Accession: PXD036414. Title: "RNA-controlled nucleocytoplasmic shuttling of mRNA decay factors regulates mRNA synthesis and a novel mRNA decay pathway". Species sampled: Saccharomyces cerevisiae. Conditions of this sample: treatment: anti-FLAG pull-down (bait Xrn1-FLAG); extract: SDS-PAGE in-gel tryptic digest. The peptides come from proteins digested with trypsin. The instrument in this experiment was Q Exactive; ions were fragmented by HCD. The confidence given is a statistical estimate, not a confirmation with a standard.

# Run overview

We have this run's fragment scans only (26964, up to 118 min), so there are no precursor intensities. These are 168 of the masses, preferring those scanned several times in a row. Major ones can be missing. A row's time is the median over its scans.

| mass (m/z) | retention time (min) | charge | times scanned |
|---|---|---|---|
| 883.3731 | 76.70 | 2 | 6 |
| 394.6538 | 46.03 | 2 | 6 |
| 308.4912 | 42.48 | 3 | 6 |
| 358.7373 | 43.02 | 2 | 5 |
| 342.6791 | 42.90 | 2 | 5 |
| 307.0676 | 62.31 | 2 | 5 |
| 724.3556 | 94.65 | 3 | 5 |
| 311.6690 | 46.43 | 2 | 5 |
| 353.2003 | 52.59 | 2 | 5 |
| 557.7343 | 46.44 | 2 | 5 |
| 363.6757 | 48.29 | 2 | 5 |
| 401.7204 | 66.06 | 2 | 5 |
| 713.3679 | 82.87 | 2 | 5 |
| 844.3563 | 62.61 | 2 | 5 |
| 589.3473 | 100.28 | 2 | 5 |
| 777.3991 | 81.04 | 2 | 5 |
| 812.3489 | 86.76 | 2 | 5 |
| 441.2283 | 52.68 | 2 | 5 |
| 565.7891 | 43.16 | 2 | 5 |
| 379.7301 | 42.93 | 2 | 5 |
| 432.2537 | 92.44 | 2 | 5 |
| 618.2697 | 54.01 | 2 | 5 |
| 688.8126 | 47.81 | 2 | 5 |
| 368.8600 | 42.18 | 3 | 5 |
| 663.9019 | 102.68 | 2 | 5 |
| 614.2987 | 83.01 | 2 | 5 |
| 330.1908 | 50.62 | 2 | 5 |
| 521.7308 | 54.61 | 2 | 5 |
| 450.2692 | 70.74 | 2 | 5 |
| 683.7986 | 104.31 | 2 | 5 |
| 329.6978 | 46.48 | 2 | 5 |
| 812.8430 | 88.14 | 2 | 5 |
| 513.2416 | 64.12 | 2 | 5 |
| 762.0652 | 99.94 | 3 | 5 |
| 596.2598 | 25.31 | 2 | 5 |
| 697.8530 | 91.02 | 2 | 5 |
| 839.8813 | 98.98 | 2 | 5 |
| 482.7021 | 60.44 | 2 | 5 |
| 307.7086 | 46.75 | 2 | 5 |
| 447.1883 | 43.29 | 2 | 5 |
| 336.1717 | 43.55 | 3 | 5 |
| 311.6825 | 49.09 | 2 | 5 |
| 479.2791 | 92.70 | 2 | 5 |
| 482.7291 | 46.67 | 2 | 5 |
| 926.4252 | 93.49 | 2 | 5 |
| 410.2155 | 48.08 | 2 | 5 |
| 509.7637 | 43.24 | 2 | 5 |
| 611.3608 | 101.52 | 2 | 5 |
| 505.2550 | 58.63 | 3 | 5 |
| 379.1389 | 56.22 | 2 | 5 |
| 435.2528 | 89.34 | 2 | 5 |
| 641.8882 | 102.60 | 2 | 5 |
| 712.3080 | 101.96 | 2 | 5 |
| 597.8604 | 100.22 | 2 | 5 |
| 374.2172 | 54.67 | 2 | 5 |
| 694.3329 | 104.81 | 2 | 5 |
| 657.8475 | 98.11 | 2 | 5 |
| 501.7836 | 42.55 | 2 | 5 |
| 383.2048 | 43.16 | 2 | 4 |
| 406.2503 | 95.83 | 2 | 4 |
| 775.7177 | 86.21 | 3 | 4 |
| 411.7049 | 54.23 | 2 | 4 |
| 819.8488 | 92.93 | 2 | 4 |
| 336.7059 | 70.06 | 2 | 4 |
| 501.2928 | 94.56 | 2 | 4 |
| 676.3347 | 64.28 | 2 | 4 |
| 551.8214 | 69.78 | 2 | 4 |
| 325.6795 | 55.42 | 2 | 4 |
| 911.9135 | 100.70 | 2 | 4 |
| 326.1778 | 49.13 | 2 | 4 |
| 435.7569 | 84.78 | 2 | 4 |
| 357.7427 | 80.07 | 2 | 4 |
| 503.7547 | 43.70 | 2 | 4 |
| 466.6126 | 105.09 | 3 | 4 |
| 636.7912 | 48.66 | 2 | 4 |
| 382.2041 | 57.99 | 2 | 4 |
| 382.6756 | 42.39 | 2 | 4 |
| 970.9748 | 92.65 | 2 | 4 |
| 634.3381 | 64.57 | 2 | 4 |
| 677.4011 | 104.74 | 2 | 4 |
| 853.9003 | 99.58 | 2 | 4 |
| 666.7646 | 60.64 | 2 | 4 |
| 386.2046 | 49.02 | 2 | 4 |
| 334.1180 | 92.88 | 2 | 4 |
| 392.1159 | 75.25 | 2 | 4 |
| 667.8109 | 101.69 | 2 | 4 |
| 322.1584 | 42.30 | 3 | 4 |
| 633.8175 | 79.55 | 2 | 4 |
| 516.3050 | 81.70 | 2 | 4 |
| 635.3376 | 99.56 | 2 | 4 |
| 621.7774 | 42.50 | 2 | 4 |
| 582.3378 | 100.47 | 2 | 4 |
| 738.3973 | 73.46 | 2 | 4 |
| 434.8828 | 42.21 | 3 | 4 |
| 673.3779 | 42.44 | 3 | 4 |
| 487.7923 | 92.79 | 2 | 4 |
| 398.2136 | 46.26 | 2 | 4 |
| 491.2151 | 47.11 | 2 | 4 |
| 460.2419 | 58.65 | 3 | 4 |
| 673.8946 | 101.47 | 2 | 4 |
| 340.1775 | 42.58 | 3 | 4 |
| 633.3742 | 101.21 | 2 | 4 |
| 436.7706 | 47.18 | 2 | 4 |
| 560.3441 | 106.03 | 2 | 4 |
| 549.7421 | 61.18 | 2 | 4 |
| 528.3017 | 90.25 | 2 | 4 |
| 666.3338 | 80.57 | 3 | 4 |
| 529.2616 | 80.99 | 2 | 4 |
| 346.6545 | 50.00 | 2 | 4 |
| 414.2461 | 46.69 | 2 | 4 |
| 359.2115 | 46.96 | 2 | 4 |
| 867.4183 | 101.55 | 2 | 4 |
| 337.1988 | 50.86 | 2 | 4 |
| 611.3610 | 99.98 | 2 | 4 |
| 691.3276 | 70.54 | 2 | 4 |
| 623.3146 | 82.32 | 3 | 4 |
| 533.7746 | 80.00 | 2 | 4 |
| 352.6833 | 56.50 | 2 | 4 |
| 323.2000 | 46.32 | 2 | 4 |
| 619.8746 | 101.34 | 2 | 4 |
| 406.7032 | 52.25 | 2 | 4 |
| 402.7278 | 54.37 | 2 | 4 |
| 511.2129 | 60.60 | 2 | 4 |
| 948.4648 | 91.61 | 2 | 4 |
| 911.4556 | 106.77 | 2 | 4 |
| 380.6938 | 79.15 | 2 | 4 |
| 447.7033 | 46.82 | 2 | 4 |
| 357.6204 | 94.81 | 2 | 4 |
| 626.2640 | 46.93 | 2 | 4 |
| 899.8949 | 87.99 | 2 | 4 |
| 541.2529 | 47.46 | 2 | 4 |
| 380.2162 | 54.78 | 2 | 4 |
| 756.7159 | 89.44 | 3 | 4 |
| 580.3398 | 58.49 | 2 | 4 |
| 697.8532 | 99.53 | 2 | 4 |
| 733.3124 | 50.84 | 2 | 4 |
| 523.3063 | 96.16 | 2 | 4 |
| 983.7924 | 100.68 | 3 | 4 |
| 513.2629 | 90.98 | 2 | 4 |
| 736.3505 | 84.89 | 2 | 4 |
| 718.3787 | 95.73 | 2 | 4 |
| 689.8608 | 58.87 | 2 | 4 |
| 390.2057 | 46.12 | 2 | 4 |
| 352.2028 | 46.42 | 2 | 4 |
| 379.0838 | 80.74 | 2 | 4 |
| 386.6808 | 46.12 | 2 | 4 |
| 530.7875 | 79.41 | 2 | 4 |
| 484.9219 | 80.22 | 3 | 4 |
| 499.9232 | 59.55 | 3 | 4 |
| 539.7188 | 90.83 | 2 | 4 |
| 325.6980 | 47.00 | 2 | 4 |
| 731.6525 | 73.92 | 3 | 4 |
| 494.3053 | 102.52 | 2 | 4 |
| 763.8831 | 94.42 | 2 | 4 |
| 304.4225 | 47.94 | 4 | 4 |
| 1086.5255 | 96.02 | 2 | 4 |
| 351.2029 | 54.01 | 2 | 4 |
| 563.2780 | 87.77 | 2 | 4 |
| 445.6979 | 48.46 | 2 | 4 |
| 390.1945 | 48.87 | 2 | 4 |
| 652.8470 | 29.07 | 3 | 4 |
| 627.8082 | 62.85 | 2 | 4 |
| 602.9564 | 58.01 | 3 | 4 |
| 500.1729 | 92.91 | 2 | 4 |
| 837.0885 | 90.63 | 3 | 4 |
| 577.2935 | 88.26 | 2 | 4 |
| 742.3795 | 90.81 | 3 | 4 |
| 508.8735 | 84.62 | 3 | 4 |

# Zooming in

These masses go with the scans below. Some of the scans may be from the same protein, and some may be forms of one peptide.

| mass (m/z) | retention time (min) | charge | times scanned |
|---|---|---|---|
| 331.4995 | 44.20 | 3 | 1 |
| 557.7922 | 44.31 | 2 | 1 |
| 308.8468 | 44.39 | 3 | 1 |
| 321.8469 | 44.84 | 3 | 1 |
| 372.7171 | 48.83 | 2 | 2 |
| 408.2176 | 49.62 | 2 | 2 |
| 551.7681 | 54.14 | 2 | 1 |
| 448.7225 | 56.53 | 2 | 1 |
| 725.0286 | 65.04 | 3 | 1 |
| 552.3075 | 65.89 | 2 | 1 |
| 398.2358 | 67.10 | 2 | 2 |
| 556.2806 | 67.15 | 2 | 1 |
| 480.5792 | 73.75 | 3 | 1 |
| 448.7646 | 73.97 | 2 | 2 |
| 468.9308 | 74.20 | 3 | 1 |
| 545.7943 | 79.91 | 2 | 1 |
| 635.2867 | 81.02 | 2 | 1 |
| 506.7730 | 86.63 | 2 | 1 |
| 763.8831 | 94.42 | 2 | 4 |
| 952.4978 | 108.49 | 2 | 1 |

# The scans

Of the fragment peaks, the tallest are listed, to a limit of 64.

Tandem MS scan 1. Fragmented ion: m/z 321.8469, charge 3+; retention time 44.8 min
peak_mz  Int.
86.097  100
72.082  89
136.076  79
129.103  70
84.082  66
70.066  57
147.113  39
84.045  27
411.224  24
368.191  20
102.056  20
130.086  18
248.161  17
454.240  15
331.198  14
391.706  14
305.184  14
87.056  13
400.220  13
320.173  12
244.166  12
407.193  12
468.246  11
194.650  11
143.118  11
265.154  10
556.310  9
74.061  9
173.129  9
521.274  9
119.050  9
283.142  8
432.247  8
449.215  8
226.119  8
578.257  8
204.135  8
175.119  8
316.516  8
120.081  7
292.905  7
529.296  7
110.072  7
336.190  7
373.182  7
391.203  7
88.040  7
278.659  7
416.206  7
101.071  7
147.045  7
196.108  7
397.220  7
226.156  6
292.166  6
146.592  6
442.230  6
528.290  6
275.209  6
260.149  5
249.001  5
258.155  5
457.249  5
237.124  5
Proposed sequence: NK[+57.0215]PGVYTK (50%); or [+57.0215]-NKPGVYTK (20%); or other (30%)
The fragments leave the site open.
Protein: Trypsin (P00761, Sus scrofa), a common contaminant, if the peptide is right
Assignments for the first candidate: y1 +K 147.11, y1++ 74.06, y2 +T 248.16, y3 +Y 411.22, b3 +NK[+57.0215]P 397.22, b4 +G 454.24, y1-H2O 129.10, y1-NH3 130.09, b2-NH3 283.14, a1 87.06, P immonium 70.07, V immonium 72.08, K-NH3 immonium 84.08, Y immonium 136.08

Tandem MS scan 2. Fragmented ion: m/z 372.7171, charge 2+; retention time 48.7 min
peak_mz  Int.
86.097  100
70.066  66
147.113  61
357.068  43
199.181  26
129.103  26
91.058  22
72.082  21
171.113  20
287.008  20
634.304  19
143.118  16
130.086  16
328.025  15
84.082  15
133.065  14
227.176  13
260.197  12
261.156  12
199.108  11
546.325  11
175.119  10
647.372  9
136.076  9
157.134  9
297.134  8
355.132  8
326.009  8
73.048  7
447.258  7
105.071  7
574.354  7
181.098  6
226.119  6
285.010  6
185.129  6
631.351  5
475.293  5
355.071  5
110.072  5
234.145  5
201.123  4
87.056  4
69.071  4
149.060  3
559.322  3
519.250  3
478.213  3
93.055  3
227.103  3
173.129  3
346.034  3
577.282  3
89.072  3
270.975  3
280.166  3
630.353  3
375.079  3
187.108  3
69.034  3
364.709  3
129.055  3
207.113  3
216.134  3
Proposed sequence: PTVSVNK (99%)
Protein: Phenylalanine--tRNA ligase beta subunit (FRS1, P15624)
Assignments: y1 +K 147.11, y2 +N 261.16, y4 +SV 447.26, y5 +V 546.33, y6 +T 647.37, b2 +PT 199.11, y1-H2O 129.10, y1-NH3 130.09, b2-H2O 181.10, b3-H2O 280.17, a2 171.11, P immonium 70.07, V immonium 72.08, K-NH3 immonium 84.08, N immonium 87.06

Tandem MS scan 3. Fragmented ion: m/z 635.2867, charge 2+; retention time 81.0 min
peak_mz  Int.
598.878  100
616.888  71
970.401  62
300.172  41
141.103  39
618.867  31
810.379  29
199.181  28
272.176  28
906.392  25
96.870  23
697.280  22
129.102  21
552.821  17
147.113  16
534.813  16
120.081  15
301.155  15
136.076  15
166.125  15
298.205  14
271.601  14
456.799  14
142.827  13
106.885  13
Proposed sequence: LWC[+57.0215]LDSM[+15.9949]SNK (90%)
Protein: Calcium-transporting ATPase 1 (PMR1, P13586)
Assignments: y1 +K 147.11, y6 697.28, y7 +L 810.38, y8 +C[+57.0215] 970.40, b2 +LW 300.17, y1-H2O 129.10, a2 272.18

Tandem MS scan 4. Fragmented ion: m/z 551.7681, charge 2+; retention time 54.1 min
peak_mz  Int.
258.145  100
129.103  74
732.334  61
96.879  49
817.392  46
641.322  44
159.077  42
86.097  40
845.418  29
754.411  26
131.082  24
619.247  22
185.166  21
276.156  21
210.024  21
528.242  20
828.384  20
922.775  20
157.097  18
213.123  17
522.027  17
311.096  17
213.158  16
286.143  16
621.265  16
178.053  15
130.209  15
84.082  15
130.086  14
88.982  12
Proposed sequence: GVEPVTEDEK (90%)
Protein: Purine-cytosine permease FCY2 (FCY2, P17064)
Assignments: y2 +EK 276.16, y5 +TED 621.27, y7 +PV 817.39, b2 +GV 157.10, b3 +E 286.14, y1-NH3 130.09, a2 129.10, a3 258.15, K-NH3 immonium 84.08

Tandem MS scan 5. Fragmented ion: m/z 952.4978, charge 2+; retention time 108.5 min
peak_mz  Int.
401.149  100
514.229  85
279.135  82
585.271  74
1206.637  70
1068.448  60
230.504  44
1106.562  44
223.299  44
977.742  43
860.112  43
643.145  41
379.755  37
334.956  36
Proposed sequence: [-17.0265]-QAAM[+15.9949]IALSM[+15.9949]ILIQQTEK (90%)
Protein: 26S proteasome regulatory subunit RPN2 (RPN2, P32565)
Assignments: y10 1206.64, b4 401.15, b5 +I 514.23, b6 +A 585.27

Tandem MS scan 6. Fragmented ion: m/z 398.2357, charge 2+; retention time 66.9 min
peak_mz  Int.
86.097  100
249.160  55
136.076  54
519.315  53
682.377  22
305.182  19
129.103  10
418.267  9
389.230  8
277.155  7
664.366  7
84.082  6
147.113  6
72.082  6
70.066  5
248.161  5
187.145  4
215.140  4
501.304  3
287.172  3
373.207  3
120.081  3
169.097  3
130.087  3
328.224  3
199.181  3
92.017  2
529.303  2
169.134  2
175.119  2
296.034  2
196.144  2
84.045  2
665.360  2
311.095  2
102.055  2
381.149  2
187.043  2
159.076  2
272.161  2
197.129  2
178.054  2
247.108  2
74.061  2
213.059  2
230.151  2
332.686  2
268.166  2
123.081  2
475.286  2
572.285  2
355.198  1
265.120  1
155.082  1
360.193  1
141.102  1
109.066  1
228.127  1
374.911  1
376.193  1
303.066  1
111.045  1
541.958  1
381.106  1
Proposed sequence: LYTLGTK (99%)
Protein: Ribosome-associated complex subunit SSZ1 (SSZ1, P38788)
Assignments: y1 +K 147.11, y2 +T 248.16, y3 +G 305.18, y4 +L 418.27, y5 +T 519.32, y6 +Y 682.38, b2 +LY 277.16, y1-H2O 129.10, y1-NH3 130.09, y2-H2O 230.15, y3-H2O 287.17, y5-H2O 501.30, y6-H2O 664.37, y6-H2O++ 332.69, b3-H2O 360.19, a2 249.16, parent-H2O++ 389.23, int GT 159.08, int TL-CO 187.15, int TL-H2O 197.13, int TL 215.14, int YT-H2O 247.11, int YT 265.12, int TLG 272.16, int TLGT 373.21, T immonium 74.06, K-NH3 immonium 84.08, L/I immonium 86.10, Y immonium 136.08

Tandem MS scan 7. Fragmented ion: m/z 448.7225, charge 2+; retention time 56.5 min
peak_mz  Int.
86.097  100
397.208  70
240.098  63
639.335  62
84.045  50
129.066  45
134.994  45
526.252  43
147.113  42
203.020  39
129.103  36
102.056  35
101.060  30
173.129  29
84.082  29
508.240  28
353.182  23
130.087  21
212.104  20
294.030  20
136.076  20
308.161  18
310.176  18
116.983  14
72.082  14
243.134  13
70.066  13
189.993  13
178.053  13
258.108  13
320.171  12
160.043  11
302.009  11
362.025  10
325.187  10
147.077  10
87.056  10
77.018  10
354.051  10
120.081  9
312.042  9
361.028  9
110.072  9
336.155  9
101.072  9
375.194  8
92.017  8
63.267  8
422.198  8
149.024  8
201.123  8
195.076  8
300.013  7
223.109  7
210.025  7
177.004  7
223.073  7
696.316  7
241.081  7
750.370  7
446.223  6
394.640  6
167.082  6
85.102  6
Proposed sequence: EQLESYK (99%)
Protein: Clustered mitochondria protein 1 (CLU1, Q03690)
Assignments: y1 +K 147.11, y2 +Y 310.18, y3 +S 397.21, y4 +E 526.25, y5 +L 639.34, y5++ 320.17, b2 +EQ 258.11, y1-H2O 129.10, y1-NH3 130.09, y4-H2O 508.24, y6-NH3 750.37, y6-H2O++ 375.19, b2-H2O 240.10, b2-NH3 241.08, b3-H2O 353.18, a1 102.06, int LE 243.13, E-H2O immonium 84.05, K-NH3 immonium 84.08, L/I immonium 86.10, Q immonium 101.07, Y immonium 136.08

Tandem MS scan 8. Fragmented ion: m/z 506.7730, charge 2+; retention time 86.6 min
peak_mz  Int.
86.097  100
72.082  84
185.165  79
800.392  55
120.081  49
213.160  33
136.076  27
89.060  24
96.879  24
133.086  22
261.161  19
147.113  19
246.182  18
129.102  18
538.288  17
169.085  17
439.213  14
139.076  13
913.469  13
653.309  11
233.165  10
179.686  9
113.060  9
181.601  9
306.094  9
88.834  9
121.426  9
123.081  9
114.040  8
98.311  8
Proposed sequence: VLFDVYEK (99%)
Protein: Protein CASP (COY1, P34237)
Assignments: y1 +K 147.11, y3 +YE 439.21, y4 +V 538.29, y5 +D 653.31, y6 +F 800.39, y7 +L 913.47, b2 +VL 213.16, y1-H2O 129.10, a2 185.17, int LF-CO 233.17, int LF 261.16, V immonium 72.08, L/I immonium 86.10, F immonium 120.08, Y immonium 136.08

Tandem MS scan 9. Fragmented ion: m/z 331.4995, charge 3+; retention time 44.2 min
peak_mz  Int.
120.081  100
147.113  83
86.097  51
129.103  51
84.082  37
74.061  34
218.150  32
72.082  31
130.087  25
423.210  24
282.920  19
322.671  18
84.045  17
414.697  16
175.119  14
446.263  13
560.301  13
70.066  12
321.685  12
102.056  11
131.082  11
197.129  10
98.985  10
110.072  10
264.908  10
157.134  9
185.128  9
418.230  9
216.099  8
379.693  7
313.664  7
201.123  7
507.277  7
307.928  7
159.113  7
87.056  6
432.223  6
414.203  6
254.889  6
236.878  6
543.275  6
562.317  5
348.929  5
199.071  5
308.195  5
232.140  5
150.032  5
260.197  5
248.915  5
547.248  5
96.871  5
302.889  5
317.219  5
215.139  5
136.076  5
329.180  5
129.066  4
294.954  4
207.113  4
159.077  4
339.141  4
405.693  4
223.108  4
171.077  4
Proposed sequence: FSNHSSSVK (99%)
Protein: Protein transport protein SEC31 (SEC31, P38968)
Assignments: y1 +K 147.11, y1++ 74.06, y5 507.28, y6++ +H 322.67, y7++ +N 379.69, y8++ +S 423.21, y1-H2O 129.10, y1-NH3 130.09, y6-H2O++ 313.66, y8-H2O++ 414.20, y8-NH3++ 414.70, a2 207.11, int SNH 339.14, V immonium 72.08, K-NH3 immonium 84.08, N immonium 87.06, H immonium 110.07, F immonium 120.08

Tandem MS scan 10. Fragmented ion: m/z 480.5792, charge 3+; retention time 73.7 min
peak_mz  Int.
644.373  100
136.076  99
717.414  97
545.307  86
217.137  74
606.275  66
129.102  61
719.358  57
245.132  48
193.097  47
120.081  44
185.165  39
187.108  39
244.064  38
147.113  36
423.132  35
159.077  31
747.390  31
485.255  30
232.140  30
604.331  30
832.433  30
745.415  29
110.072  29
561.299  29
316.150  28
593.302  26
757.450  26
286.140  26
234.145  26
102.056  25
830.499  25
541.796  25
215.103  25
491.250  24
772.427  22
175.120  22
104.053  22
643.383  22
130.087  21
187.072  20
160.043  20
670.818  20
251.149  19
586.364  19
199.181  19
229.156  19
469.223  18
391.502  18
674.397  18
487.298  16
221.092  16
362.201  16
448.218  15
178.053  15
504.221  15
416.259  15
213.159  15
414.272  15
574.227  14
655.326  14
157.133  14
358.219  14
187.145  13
Proposed sequence: NNELHILDEQSK (99%)
Protein: ER membrane protein complex subunit 1 (EMC1, P25574)
Assignments: y1 +K 147.11, y2 +S 234.15, y3 +Q 362.20, y4 +E 491.25, y5 +D 606.28, y6 +L 719.36, y8++ +HI 485.26, y9++ +L 541.80, y1-H2O 129.10, y1-NH3 130.09, E immonium 102.06, H immonium 110.07

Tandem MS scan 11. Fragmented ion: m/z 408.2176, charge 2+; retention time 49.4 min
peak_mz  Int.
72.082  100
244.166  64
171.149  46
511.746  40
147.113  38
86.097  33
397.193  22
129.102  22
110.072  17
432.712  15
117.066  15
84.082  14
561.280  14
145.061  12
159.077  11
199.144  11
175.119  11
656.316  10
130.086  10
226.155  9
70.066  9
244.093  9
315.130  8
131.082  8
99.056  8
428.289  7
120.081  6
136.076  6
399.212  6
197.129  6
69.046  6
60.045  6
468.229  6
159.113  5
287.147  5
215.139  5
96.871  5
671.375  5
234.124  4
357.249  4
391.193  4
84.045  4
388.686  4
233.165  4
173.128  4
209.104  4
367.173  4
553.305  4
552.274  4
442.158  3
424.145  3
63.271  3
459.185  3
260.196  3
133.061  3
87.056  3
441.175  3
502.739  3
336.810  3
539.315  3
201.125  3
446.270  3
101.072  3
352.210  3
Proposed sequence: GSDQAIPK (99%)
Protein: 26S proteasome regulatory subunit RPN2 (RPN2, P32565)
Assignments: y1 +K 147.11, y2 +P 244.17, y3 +I 357.25, y4 +A 428.29, y6 +DQ 671.38, b2 +GS 145.06, b5 +DQA 459.19, y1-H2O 129.10, y1-NH3 130.09, y2-H2O 226.16, y5-NH3 539.32, b5-H2O 441.18, b5-NH3 442.16, a2 117.07, parent-H2O++ 399.21, int DQA 315.13, S immonium 60.05, P immonium 70.07, Q-NH3 immonium 84.05, K-NH3 immonium 84.08, L/I immonium 86.10, Q immonium 101.07

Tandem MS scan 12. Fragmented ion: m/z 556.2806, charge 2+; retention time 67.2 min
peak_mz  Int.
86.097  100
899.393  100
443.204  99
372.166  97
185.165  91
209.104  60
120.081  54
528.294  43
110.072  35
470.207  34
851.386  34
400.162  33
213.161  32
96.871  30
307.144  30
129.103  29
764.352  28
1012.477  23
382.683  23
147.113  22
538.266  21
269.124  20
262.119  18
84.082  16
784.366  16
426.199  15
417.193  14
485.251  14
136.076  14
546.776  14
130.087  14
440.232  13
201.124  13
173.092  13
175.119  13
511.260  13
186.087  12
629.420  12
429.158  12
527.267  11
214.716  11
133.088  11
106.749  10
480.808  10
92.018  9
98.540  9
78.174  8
Proposed sequence: VLDNSIYC[+57.0215]K (99%)
Protein: Importin beta-like protein KAP122 (KAP122, P32767)
Assignments: y1 +K 147.11, y2 +C[+57.0215] 307.14, y3 +Y 470.21, y6 +NSI 784.37, y7 +D 899.39, y8 +L 1012.48, b2 +VL 213.16, y1-H2O 129.10, y1-NH3 130.09, a2 185.17, K-NH3 immonium 84.08, L/I immonium 86.10, Y immonium 136.08

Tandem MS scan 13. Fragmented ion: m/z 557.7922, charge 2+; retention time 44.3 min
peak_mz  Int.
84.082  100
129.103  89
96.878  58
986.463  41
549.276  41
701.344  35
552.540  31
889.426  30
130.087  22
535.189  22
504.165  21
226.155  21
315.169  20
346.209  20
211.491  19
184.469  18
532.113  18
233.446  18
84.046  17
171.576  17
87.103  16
Proposed sequence: KPSTPEEAQK (90%)
Protein: Ribosome assembly protein 4 (RSA4, P25382)
Assignments: y3 +AQK 346.21, y6 +PEE 701.34, y8 +ST 889.43, b2 +KP 226.16, y1-H2O 129.10, y1-NH3 130.09, parent-NH3++ 549.28, E-H2O immonium 84.05, K-NH3 immonium 84.08

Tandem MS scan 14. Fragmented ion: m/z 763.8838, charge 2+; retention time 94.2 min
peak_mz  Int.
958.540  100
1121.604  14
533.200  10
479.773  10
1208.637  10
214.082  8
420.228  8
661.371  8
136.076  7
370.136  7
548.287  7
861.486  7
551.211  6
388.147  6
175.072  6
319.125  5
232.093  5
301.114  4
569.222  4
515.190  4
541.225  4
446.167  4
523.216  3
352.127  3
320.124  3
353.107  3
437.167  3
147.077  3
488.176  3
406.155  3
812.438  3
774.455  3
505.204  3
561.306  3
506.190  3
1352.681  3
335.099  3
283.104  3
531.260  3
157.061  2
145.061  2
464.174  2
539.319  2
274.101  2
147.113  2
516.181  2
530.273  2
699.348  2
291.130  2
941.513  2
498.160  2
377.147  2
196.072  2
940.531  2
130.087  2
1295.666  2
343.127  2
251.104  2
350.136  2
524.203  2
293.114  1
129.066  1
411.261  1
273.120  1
Proposed sequence: SSGSSYPSLLQC[+57.0215]LK (99%)
Protein: Trypsin (P00761, Sus scrofa), a common contaminant
Assignments: y1 +K 147.11, y3 +C[+57.0215]L 420.23, y4 +Q 548.29, y5 +L 661.37, y6 +L 774.46, y7 +S 861.49, y8 +P 958.54, y8++ 479.77, y9 +Y 1121.60, y9++ 561.31, y10 +S 1208.64, y11 +S 1295.67, y12 +G 1352.68, b2 +SS 175.07, b3 +G 232.09, b4 +S 319.13, b5 +S 406.16, b6 +Y 569.22, y1-NH3 130.09, y4-H2O 530.27, y4-NH3 531.26, y8-H2O 940.53, y8-NH3 941.51, b2-H2O 157.06, b3-H2O 214.08, b4-H2O 301.11, b5-H2O 388.15, b6-H2O 551.21, a2 147.08, a4 291.13, a6 541.23, int SG 145.06, int SY 251.10, int PSLL 411.26, int PSLLQ 539.32, int PSLLQC[+57.0215] 699.35, Y immonium 136.08

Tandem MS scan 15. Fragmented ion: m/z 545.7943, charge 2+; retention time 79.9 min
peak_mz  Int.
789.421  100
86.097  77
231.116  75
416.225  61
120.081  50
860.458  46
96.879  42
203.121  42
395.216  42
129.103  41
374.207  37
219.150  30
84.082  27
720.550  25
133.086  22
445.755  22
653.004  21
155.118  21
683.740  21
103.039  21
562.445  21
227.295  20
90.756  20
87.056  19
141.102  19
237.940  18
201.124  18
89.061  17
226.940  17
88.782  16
Proposed sequence: VMAPYLPGSR (55%); or other (45%)
Protein: 26S proteasome regulatory subunit RPN2 (RPN2, P32565), if the peptide is right
Assignments: y4 416.23, y7 +PYL 789.42, y7++ 395.22, y8 +A 860.46, b2 +VM 231.12, a2 203.12, int PYL 374.21, L/I immonium 86.10

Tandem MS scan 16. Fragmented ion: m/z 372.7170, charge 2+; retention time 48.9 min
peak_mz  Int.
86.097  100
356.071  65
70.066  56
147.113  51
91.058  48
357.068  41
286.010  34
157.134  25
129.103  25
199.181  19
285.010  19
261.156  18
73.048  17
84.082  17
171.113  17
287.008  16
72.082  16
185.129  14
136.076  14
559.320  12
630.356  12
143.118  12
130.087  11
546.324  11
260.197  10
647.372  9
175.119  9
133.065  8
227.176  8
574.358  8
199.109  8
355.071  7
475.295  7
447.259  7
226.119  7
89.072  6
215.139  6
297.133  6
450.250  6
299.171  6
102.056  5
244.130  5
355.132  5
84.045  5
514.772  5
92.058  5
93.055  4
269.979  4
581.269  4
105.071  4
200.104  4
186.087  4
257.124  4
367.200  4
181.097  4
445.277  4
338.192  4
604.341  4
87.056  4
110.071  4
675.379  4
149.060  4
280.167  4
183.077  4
The same precursor as scan 2 and at about the same time. Recurring here: that scan's b2, y1, y2, y4, y5 and y6.
Proposed sequence: PTVSVNK (99%)
Protein: Phenylalanine--tRNA ligase beta subunit (FRS1, P15624)
Assignments: y1 +K 147.11, y2 +N 261.16, y4 +SV 447.26, y5 +V 546.32, y6 +T 647.37, b2 +PT 199.11, y1-H2O 129.10, y1-NH3 130.09, y2-NH3 244.13, b2-H2O 181.10, b3-H2O 280.17, b4-H2O 367.20, a2 171.11, P immonium 70.07, V immonium 72.08, K-NH3 immonium 84.08, N immonium 87.06

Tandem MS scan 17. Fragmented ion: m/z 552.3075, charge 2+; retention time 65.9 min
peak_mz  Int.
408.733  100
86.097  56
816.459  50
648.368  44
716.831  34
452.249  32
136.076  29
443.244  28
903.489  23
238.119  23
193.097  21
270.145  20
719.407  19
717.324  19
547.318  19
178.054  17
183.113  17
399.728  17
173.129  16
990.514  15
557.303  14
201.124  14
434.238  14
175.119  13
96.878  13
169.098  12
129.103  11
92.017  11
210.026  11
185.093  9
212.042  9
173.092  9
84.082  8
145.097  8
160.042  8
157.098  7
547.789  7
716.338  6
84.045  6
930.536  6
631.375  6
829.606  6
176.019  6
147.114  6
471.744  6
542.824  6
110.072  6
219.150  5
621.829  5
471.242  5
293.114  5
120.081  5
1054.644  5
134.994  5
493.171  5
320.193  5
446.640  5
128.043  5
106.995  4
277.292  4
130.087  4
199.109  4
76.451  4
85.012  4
Proposed sequence: none found

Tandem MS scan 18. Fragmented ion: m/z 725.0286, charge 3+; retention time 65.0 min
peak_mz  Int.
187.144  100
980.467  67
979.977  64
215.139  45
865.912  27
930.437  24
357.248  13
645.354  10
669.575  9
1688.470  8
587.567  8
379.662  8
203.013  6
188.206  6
Proposed sequence: TIVESSSEHEVTTQSSNPIK (90%)
Protein: GPI transamidase component GAA1 (GAA1, P39012)
Assignments: y3 +PIK 357.25, y6 +SSN 645.35, y16++ 865.91, y17++ +E 930.44, y18++ +V 979.98, b2 +TI 215.14, a2 187.14

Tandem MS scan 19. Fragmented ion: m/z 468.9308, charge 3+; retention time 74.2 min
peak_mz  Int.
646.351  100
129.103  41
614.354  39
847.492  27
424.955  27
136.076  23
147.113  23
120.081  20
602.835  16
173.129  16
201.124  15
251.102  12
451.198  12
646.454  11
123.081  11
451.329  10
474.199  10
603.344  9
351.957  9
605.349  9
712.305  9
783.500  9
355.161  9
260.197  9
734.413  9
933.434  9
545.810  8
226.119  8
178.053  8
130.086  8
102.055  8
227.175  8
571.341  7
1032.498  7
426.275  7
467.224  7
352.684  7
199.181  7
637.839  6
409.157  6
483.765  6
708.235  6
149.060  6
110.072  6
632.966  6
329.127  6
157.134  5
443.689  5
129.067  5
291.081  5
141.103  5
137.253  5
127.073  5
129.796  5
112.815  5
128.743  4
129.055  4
Proposed sequence: ISNDKLEVM[+15.9949]VIK (99%)
Protein: Importin beta-like protein KAP122 (KAP122, P32767)
Assignments: y1 +K 147.11, y2 +I 260.20, y6 734.41, y7 +L 847.49, y9++ +DK 545.81, y10++ +N 602.84, y11++ +S 646.35, b2 +IS 201.12, y1-H2O 129.10, y1-NH3 130.09, y7-CH4SO 783.50, y11-CH4SO++ 614.35, y11-NH3++ 637.84, a2 173.13, E immonium 102.06

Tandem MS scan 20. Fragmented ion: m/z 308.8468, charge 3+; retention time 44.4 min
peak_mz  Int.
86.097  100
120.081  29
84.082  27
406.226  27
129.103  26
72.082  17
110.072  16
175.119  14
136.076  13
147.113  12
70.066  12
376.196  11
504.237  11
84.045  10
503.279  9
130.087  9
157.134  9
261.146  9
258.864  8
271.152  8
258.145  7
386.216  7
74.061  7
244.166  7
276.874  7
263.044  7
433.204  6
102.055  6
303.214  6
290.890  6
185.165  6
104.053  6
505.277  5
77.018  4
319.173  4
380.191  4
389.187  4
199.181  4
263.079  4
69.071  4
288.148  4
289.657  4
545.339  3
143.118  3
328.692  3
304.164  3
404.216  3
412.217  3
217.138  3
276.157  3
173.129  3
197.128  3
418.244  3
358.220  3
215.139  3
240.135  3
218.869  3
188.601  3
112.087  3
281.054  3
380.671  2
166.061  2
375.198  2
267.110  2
Proposed sequence: LHELREK (75%); or other (25%)
Protein: Proteasome subunit beta type-5 (PRE2, P30656), if the peptide is right
Assignments: y1 +K 147.11, y1++ 74.06, y2 +E 276.16, y4 +LR 545.34, y6++ +HE 406.23, y6+++ 271.15, b3 +LHE 380.19, y1-H2O 129.10, y1-NH3 130.09, y2-H2O 258.15, y5-H2O++ 328.69, E-H2O immonium 84.05, K-NH3 immonium 84.08, L/I immonium 86.10, E immonium 102.06, H immonium 110.07, R-NH3 immonium 112.09

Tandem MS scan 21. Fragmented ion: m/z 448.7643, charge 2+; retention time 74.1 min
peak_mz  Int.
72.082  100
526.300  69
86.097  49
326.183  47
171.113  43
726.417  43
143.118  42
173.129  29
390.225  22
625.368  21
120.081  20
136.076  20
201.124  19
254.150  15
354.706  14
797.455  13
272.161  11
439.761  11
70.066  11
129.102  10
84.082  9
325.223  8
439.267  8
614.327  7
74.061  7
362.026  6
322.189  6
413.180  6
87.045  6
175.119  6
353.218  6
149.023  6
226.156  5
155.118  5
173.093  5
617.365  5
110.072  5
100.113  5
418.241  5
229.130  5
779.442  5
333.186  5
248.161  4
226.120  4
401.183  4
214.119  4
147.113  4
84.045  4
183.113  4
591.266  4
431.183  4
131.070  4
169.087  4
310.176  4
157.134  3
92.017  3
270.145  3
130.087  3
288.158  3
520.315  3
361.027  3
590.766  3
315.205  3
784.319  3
Proposed sequence: VATIIHDK (95%)
Protein: Putative lipase YDL109C (YDL109C, Q12103)
Assignments: y1 +K 147.11, y5 625.37, y6 +T 726.42, y7 +A 797.46, b2 +VA 171.11, b3 +T 272.16, y1-H2O 129.10, y1-NH3 130.09, y6-H2O++ 354.71, y7-H2O 779.44, y7-H2O++ 390.23, b3-H2O 254.15, a2 143.12, parent-H2O++ 439.76, int AT 173.09, V immonium 72.08, T immonium 74.06, K-NH3 immonium 84.08, L/I immonium 86.10, H immonium 110.07

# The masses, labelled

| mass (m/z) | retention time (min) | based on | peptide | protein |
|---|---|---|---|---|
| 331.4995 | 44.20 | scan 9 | FSNHSSSVK | SEC31 |
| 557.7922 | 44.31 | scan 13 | KPSTPEEAQK | RSA4 |
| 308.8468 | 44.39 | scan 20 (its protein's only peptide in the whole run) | LHELREK (uncertain) | PRE2, if the peptide is right (rests on one peptide) |
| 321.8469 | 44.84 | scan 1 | NK[+57.0215]PGVYTK (uncertain) | Trypsin (P00761) of Sus scrofa, a contaminant, if the peptide is right |
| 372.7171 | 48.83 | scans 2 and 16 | PTVSVNK | FRS1 |
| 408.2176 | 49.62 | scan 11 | GSDQAIPK | RPN2 |
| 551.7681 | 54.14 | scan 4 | GVEPVTEDEK | FCY2 |
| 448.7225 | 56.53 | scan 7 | EQLESYK | CLU1 |
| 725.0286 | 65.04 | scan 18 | TIVESSSEHEVTTQSSNPIK | GAA1 |
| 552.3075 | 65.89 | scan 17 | unassigned | - |
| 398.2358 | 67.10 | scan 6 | LYTLGTK | SSZ1 |
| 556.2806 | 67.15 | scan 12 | VLDNSIYC[+57.0215]K | KAP122 |
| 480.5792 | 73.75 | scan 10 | NNELHILDEQSK | EMC1 |
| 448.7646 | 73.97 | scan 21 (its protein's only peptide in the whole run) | VATIIHDK | YDL109C (rests on one peptide) |
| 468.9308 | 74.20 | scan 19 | ISNDKLEVM[+15.9949]VIK | KAP122 |
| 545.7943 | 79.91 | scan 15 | VMAPYLPGSR (uncertain) | RPN2, if the peptide is right |
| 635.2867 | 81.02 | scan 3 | LWC[+57.0215]LDSM[+15.9949]SNK | PMR1 |
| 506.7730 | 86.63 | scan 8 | VLFDVYEK | COY1 |
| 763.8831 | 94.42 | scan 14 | SSGSSYPSLLQC[+57.0215]LK | Trypsin (P00761) of Sus scrofa, a contaminant |
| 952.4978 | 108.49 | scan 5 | [-17.0265]-QAAM[+15.9949]IALSM[+15.9949]ILIQQTEK | RPN2 |

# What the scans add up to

- Scans 5 and 11: 2 peptides of 26S proteasome regulatory subunit RPN2 (RPN2, P32565). These scans cover residues 654-670 and 763-770 of its 945 residues. Scan 15 may belong here too.
- Scans 12 and 19: 2 peptides of Importin beta-like protein KAP122 (KAP122, P32767). These scans cover residues 652-663 and 811-819 of its 1081 residues.